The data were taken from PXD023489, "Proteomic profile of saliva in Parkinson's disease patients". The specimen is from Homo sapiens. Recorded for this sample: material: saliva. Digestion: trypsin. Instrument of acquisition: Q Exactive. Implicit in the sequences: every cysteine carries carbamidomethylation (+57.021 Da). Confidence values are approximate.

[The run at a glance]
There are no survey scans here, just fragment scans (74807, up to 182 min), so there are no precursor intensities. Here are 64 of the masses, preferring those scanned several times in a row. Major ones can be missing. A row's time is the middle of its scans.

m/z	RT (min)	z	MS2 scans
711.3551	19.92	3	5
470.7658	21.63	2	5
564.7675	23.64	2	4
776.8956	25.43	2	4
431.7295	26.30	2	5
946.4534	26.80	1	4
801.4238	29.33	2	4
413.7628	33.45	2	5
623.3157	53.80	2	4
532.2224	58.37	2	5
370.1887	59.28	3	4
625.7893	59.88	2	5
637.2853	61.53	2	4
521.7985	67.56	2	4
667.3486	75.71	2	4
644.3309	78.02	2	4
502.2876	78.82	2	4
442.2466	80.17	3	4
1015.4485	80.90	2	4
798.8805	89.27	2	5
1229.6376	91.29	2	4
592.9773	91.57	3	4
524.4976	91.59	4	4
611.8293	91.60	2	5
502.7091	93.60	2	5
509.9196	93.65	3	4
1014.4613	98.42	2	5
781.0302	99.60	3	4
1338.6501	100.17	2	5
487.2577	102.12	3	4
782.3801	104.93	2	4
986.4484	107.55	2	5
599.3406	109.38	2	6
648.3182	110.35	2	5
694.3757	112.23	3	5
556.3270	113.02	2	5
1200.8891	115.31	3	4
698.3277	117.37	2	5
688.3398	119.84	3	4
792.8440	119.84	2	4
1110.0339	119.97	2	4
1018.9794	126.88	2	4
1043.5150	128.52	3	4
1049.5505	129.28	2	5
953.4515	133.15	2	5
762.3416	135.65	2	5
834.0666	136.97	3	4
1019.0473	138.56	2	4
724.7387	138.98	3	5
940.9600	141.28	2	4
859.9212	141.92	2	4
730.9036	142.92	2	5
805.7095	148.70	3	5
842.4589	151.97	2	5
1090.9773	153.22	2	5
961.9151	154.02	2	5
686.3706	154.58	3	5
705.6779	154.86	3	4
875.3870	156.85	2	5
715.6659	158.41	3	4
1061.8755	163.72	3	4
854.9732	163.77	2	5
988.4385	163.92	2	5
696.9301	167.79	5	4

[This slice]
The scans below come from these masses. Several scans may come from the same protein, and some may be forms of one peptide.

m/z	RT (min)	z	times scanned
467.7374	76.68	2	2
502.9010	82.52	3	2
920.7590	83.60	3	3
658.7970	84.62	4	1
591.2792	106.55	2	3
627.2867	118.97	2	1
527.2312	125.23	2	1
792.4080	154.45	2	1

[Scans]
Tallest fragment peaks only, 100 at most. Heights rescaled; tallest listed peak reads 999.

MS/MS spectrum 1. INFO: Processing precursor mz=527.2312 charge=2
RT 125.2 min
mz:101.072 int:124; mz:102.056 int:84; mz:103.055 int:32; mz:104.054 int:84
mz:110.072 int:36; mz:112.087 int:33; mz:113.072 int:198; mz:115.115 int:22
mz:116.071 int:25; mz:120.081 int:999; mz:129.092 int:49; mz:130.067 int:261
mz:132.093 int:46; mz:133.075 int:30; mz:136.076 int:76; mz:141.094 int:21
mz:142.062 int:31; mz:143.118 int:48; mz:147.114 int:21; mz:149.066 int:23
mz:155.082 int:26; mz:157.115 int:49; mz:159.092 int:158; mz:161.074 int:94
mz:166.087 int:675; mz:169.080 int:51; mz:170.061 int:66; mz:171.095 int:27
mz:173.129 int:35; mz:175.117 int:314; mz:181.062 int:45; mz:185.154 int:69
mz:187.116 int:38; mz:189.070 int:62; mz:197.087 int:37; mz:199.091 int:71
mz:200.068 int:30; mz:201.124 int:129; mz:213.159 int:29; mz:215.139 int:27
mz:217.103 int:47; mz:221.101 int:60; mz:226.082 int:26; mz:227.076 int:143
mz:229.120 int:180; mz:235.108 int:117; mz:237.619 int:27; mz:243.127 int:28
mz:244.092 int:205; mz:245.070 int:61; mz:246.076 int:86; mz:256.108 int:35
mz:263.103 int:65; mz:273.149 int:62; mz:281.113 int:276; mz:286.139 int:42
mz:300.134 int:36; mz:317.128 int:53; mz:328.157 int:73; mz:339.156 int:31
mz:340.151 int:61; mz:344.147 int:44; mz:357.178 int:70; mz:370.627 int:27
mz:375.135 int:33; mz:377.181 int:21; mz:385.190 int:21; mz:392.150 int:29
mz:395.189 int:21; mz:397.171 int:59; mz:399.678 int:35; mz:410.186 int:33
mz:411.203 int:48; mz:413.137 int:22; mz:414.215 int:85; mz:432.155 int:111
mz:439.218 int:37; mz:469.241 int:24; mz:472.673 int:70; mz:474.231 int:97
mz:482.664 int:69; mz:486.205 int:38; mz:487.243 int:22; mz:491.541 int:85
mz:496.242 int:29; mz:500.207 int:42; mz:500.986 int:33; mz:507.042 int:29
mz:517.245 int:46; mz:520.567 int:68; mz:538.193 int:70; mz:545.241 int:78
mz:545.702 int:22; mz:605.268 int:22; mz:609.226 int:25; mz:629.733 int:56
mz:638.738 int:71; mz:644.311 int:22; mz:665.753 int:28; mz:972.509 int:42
What it could be:
* GMQDLVEDF	confident
Fragment assignments:
101.072: imm. Q
102.056: imm. E
104.054: imm. M
120.081: imm. F
161.074: a2
166.087: y1
189.070: b2
263.103: y2-H2O
281.113: y2
317.128: b3
344.147: internal VED
357.178: internal QDL
375.135: internal MQD
392.150: y3-H2O
432.155: b4
517.245: a5
545.241: b5
644.311: b6

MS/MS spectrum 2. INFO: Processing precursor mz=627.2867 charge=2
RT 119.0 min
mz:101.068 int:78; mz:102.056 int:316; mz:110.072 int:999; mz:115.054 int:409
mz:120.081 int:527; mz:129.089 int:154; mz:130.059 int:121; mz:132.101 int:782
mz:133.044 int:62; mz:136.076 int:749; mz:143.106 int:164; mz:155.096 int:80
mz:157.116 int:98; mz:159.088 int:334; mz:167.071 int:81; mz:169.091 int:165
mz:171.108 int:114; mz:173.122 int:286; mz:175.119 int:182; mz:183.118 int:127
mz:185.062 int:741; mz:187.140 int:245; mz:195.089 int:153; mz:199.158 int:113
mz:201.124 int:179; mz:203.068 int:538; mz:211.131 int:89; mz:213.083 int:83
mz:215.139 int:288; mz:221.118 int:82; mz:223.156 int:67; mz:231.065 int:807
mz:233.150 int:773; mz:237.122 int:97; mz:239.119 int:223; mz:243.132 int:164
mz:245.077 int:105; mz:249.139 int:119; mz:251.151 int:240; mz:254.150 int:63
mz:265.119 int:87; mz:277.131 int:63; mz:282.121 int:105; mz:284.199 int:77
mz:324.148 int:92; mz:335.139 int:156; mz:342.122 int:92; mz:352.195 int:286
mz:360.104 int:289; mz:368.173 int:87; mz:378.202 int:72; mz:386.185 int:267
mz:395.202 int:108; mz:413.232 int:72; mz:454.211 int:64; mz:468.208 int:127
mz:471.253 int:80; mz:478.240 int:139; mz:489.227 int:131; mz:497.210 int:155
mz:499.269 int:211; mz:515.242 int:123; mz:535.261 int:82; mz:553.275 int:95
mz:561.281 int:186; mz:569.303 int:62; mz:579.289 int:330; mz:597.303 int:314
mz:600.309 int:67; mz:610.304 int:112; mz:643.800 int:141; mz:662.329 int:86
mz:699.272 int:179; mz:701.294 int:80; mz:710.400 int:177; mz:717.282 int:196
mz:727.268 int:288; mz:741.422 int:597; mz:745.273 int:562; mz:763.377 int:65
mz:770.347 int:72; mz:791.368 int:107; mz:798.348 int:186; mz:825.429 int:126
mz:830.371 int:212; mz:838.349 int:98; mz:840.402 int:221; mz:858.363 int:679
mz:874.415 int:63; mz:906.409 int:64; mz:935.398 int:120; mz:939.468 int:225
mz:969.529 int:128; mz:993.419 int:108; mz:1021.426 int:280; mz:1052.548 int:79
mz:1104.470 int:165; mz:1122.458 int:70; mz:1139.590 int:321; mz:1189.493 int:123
What it could be:
* DDEFTHLYTL	confident
Fragment assignments:
102.056: imm. E
110.072: imm. H
120.081: imm. F
132.101: y1
136.076: imm. Y
203.068: a2
215.139: y2-H2O
231.065: b2
233.150: y2
352.195: internal THL
360.104: b3
368.173: internal FTH-H2O
378.202: y3-H2O
386.185: internal FTH
499.269: internal FTHL
717.282: a6
727.268: b6-H2O
745.273: b6
830.371: a7
858.363: b7
1021.426: b8
1104.470: b9-H2O
1122.458: b9

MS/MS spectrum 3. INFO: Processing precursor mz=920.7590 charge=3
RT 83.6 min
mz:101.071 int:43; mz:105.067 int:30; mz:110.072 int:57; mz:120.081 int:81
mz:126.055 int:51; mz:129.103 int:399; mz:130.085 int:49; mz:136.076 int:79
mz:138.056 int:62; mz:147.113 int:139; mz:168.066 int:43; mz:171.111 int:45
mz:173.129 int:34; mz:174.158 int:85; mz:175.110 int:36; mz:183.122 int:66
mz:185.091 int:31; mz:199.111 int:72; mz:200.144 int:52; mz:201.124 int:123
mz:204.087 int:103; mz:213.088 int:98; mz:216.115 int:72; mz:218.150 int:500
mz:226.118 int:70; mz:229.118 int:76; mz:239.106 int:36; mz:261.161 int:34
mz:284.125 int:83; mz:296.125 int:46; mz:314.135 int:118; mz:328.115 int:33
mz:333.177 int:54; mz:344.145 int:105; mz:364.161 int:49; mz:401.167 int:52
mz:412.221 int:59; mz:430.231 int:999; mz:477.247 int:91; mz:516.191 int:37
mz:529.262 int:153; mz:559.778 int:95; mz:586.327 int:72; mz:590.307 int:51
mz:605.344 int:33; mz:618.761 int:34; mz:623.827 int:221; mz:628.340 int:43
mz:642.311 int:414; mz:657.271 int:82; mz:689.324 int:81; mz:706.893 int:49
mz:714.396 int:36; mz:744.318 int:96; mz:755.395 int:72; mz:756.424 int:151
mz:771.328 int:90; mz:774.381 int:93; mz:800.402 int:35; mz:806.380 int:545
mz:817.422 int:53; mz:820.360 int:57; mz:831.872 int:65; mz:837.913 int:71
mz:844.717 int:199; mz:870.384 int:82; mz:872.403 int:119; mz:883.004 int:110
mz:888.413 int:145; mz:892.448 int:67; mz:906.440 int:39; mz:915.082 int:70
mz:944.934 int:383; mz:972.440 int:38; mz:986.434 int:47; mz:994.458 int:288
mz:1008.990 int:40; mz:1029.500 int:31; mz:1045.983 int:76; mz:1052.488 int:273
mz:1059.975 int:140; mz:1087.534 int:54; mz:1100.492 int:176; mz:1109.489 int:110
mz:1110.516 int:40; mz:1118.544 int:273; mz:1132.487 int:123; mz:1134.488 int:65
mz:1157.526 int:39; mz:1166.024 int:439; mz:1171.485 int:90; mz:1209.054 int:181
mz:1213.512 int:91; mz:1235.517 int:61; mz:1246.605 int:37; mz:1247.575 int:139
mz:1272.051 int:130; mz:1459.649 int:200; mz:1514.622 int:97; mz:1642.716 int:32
What it could be:
* IDDPTDSKPEDWDKPEHIPDPDAK	confident
Fragment assignments:
110.072: imm. H
129.103: y1-H2O
130.085: y1-NH3
147.113: y1
185.091: internal DP-CO
201.124: a2
213.088: internal DP
218.150: y2
229.118: b2
284.125: internal PDA
296.125: internal DPT-H2O
314.135: internal DPT
328.115: internal DDP
333.177: y3
344.145: b3
364.161: internal PEH
401.167: internal PTDS
412.221: y4-H2O
430.231: y4
477.247: internal PEHI
529.262: internal PTDSK
559.778: y10++
623.827: y11++
642.311: y6
657.271: b6
689.324: internal PEHIPD
744.318: b7
755.395: y7
771.328: internal PEDWDK
774.381: y13++
806.380: y21+++
844.717: y22+++
870.384: b15++
872.403: b8
892.448: y8
915.082: precursor-NH3+++
944.934: y16++
1008.990: y17++
1052.488: y18++
1059.975: b18++
1118.544: y10
1157.526: b20-NH3++
1166.024: b20++
1209.054: y21++
1213.512: b11
1272.051: b22++
1514.622: b13
1642.716: b14

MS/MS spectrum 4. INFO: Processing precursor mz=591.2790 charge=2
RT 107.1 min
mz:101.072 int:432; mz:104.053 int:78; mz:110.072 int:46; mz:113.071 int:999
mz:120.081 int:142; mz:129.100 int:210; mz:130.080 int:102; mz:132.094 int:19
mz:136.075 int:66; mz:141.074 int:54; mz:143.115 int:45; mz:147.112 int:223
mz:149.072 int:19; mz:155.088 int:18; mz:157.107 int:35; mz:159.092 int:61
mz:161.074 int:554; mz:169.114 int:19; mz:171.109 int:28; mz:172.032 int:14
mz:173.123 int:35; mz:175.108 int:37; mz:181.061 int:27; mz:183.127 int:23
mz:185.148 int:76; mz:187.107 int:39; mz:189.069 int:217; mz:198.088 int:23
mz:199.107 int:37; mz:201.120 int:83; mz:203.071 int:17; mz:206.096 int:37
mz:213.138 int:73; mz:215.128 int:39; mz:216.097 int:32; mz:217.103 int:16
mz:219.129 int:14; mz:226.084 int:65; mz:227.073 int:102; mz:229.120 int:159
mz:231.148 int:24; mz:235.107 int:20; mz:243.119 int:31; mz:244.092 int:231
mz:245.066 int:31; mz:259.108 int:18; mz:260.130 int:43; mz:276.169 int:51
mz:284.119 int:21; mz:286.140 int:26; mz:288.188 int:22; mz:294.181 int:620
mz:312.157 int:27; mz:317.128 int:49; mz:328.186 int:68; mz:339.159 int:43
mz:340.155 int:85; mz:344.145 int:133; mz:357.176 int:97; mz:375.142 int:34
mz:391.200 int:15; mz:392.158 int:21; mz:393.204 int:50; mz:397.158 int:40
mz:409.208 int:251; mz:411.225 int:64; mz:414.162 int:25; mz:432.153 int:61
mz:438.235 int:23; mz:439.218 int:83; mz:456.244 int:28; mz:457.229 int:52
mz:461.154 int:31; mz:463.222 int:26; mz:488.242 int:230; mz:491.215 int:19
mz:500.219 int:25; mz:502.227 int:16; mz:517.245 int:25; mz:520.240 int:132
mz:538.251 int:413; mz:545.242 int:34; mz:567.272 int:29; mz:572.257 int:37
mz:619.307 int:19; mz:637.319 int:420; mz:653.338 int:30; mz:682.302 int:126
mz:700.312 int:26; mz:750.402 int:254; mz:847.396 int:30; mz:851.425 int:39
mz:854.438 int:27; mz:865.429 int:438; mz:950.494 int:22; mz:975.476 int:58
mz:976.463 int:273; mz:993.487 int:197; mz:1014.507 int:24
Compared with scan 1, this peptide measures about 128.10 Da heavier. Recurring here: that scan's b2, b3, b4 and b5. Shifted by that mass: scan 1's y1 to 294.181 (y2 here), y2 to 409.208 (y3 here).
What it could be:
* GMQDLVEDFK	confident
Fragment assignments:
101.072: imm. Q
104.053: imm. M
120.081: imm. F
147.112: y1
161.074: a2
189.069: b2
216.097: internal QD-CO
229.120: internal DL
244.092: internal QD
276.169: y2-H2O
294.181: y2
317.128: b3
328.186: internal DLV
344.145: internal VED
357.176: internal QDL
391.200: y3-H2O
409.208: y3
432.153: b4
456.244: internal QDLV
457.229: internal DLVE
488.242: y8-H2O++
491.215: internal VEDF
517.245: a5
520.240: y4-H2O
538.251: y4
545.242: b5
619.307: y5-H2O
637.319: y5
750.402: y6
865.429: y7
975.476: y8-H2O
976.463: y8-NH3
993.487: y8

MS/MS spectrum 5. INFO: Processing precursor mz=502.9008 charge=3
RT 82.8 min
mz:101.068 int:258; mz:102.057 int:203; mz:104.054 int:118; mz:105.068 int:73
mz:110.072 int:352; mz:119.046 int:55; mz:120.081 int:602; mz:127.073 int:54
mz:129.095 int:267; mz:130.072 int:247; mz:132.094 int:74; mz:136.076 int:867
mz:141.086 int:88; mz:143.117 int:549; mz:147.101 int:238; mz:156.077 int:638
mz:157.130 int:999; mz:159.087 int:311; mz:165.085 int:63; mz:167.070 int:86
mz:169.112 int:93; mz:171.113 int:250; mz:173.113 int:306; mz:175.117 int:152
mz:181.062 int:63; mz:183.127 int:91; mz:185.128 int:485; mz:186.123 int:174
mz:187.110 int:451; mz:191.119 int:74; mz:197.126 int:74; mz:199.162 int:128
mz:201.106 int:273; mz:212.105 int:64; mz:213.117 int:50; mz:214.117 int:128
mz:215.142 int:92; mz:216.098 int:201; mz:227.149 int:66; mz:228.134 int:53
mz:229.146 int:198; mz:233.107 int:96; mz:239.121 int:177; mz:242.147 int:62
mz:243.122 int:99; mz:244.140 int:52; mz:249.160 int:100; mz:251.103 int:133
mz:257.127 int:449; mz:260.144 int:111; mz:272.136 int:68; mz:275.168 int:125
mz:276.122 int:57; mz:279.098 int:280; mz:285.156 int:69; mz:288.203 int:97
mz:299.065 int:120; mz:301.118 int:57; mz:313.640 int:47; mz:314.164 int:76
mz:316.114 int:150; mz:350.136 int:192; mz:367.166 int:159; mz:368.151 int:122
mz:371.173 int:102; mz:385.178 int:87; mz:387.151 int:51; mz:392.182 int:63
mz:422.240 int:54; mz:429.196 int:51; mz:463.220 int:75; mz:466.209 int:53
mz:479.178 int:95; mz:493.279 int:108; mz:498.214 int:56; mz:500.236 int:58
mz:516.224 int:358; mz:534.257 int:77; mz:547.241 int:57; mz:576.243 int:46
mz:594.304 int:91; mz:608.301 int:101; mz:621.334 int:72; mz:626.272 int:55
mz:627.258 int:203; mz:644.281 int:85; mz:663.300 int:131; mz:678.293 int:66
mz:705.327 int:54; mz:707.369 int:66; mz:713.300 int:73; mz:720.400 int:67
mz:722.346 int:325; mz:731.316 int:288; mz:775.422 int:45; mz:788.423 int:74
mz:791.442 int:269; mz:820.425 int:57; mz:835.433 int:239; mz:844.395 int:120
What it could be:
* ALYDAELSQMQTH	confident
Fragment assignments:
104.054: imm. M
110.072: imm. H
136.076: imm. Y
156.077: y1
185.128: b2
257.127: y2
313.640: y5-H2O++
316.114: internal DAE
350.136: internal YDA
385.178: y3
392.182: internal LYD
429.196: internal DAEL
463.220: b4
479.178: internal YDAE
498.214: y4-H2O
516.224: y4
534.257: b5
626.272: y5-H2O
627.258: y5-NH3
644.281: y5
663.300: b6
713.300: y6-H2O
731.316: y6
844.395: y7

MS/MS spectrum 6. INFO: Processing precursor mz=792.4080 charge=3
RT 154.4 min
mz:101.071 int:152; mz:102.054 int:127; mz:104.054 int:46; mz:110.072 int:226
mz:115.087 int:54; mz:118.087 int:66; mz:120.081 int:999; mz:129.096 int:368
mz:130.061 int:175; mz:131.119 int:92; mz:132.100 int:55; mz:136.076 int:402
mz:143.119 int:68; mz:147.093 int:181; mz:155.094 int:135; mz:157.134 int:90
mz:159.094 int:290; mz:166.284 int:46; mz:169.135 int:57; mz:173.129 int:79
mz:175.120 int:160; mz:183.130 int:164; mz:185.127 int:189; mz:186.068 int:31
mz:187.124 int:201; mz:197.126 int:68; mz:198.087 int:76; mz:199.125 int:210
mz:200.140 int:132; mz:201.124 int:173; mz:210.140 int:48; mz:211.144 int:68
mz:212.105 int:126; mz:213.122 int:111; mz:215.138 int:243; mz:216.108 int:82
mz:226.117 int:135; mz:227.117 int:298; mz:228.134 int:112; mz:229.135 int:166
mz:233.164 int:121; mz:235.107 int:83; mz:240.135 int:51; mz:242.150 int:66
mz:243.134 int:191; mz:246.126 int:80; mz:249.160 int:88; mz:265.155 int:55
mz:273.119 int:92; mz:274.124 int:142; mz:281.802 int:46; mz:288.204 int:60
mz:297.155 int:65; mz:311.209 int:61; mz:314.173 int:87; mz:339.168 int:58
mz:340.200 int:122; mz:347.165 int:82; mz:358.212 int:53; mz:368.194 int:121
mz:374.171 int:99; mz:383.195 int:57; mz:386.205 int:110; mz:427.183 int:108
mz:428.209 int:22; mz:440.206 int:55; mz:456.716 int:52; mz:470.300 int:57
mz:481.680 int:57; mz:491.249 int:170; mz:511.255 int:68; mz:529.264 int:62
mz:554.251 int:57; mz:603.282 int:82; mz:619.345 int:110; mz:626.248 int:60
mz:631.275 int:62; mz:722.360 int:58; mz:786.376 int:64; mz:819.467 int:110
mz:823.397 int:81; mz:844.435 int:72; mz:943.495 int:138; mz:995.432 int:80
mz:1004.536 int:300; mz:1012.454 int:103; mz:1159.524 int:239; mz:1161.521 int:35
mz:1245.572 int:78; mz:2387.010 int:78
What it could be:
* ELASQPDVDGFLVGGASLKPEFV	confident
Fragment assignments:
101.071: imm. Q
102.054: a1
118.087: y1
120.081: imm. F
215.138: a2
243.134: b2
265.155: y2
273.119: internal GGAS
314.173: b3
358.212: y6-NH3++
374.171: internal PEF
383.195: b4-H2O
427.183: internal PDVD
491.249: y4
511.255: b5-H2O
529.264: b5
619.345: y5
631.275: internal PDVDGF
819.467: y7
823.397: b8-NH3
995.432: b10-NH3
1004.536: y10
1012.454: b10
1159.524: b11

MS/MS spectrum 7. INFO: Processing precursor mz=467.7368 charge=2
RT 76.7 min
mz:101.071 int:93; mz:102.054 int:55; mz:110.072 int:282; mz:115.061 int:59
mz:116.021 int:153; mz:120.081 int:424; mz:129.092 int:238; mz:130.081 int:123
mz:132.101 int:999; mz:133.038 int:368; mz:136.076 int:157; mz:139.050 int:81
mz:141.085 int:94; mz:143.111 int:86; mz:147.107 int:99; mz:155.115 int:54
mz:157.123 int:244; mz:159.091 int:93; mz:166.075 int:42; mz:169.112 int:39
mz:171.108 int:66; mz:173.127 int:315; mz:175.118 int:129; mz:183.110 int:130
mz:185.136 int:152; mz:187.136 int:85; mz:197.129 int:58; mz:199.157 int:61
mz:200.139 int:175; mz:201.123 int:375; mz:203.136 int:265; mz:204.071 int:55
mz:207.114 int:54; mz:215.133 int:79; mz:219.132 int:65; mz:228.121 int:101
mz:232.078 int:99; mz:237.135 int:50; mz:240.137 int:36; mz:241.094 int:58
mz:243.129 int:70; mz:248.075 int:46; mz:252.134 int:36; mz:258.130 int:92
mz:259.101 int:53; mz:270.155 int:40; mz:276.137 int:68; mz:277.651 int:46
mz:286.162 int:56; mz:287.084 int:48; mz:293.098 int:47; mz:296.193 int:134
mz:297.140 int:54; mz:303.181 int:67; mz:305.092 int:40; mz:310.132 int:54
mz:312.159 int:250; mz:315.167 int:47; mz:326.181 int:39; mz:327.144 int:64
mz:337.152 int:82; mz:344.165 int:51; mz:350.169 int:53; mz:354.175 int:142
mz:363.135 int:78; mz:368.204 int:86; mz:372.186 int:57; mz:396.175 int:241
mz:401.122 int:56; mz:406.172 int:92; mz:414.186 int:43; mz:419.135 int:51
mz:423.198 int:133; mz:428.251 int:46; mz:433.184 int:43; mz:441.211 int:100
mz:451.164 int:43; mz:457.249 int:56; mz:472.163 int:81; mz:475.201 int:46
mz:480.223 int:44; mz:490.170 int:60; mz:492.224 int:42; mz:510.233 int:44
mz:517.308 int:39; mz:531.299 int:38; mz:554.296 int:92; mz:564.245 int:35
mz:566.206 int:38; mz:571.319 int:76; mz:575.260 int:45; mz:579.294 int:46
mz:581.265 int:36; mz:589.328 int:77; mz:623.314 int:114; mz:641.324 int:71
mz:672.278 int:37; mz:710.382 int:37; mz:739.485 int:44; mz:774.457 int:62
What it could be:
* ISIGGGSCAI	confident
Fragment assignments:
132.101: y1
173.127: a2
183.110: b2-H2O
201.123: b2
203.136: y2
259.101: internal GGGS
296.193: b3-H2O
305.092: internal GSC
315.167: internal SIGG
428.251: b5
554.296: b7-H2O
564.245: y6

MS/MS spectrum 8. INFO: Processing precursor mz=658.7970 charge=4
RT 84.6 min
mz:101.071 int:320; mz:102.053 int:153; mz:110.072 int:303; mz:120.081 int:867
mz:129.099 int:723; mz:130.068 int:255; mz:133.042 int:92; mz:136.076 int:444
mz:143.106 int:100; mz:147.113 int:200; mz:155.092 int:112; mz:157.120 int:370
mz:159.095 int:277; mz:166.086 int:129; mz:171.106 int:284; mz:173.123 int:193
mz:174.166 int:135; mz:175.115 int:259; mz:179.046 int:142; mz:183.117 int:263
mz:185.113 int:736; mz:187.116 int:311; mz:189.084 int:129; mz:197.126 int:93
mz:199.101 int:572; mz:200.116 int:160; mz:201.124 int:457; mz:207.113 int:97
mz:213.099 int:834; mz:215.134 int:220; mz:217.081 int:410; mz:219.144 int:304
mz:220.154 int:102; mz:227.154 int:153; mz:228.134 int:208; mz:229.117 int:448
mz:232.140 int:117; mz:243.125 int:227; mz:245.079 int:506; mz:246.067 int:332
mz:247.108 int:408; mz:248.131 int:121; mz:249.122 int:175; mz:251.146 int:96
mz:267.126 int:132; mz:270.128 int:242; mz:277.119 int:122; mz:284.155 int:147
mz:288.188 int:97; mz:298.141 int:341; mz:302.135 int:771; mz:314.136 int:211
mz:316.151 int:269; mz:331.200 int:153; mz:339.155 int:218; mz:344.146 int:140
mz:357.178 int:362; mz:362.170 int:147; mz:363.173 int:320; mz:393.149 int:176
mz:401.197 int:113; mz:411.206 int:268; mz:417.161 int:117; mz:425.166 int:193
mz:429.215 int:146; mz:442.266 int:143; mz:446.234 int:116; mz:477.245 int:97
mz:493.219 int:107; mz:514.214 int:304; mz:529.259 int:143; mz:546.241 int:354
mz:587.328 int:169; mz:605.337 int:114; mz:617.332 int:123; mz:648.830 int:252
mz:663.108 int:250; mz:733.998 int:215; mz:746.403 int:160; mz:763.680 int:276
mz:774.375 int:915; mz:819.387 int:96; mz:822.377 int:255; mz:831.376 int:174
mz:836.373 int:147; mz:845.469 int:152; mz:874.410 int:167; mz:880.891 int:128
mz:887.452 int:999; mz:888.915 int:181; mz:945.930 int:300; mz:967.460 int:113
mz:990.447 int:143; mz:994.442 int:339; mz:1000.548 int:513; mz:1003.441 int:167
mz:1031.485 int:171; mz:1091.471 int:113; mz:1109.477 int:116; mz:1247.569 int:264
Against scan 3, the neutral mass is about 128.10 Da lighter. Recurring here: that scan's b2 and b3. Shifted by that mass, divided by the ion's charge: that scan's y4 to 302.135 (y3 here), y6 to 514.214 (y5 here), y10 to 990.447 (y9 here), y16++ to 880.891 (y15++ here), y21+++ to 763.680 (y20+++ here).
What it could be:
* IDDPTDSKPEDWDKPEHIPDPDA	probable
Fragment assignments:
102.053: imm. E
110.072: imm. H
201.124: a2
229.117: b2
302.135: y3
316.151: a3
344.146: b3
417.161: y4
514.214: y5
763.680: y20+++
880.891: y15++
990.447: y9
994.442: b17-H2O++
1003.441: b17++

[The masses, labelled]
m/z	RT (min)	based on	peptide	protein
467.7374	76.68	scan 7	ISIGGGSCAI	KRT6A (or a close relative)
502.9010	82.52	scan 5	ALYDAELSQMQTH	KRT6A (or a close relative)
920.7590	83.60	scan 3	IDDPTDSKPEDWDKPEHIPDPDAK	CALR
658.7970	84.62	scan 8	IDDPTDSKPEDWDKPEHIPDPDA	CALR
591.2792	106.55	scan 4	GMQDLVEDFK	KRT6A (or a close relative)
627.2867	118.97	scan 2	DDEFTHLYTL	CALR
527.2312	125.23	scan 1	GMQDLVEDF	KRT6A (or a close relative)
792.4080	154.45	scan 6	ELASQPDVDGFLVGGASLKPEFV	TPI1

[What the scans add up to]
- Scans 1, 4, 5 and 7: 4 peptides of Keratin, type II cytoskeletal 6A (KRT6A, P02538). These scans cover residues 70-79, 241-250 and 300-312 of its 564 residues. 2 of the peptides could also come from a close relative.
- Scans 2, 3 and 8: 3 peptides of Calreticulin (CALR, P27797). These scans cover residues 165-174 and 225-248 of its 417 residues.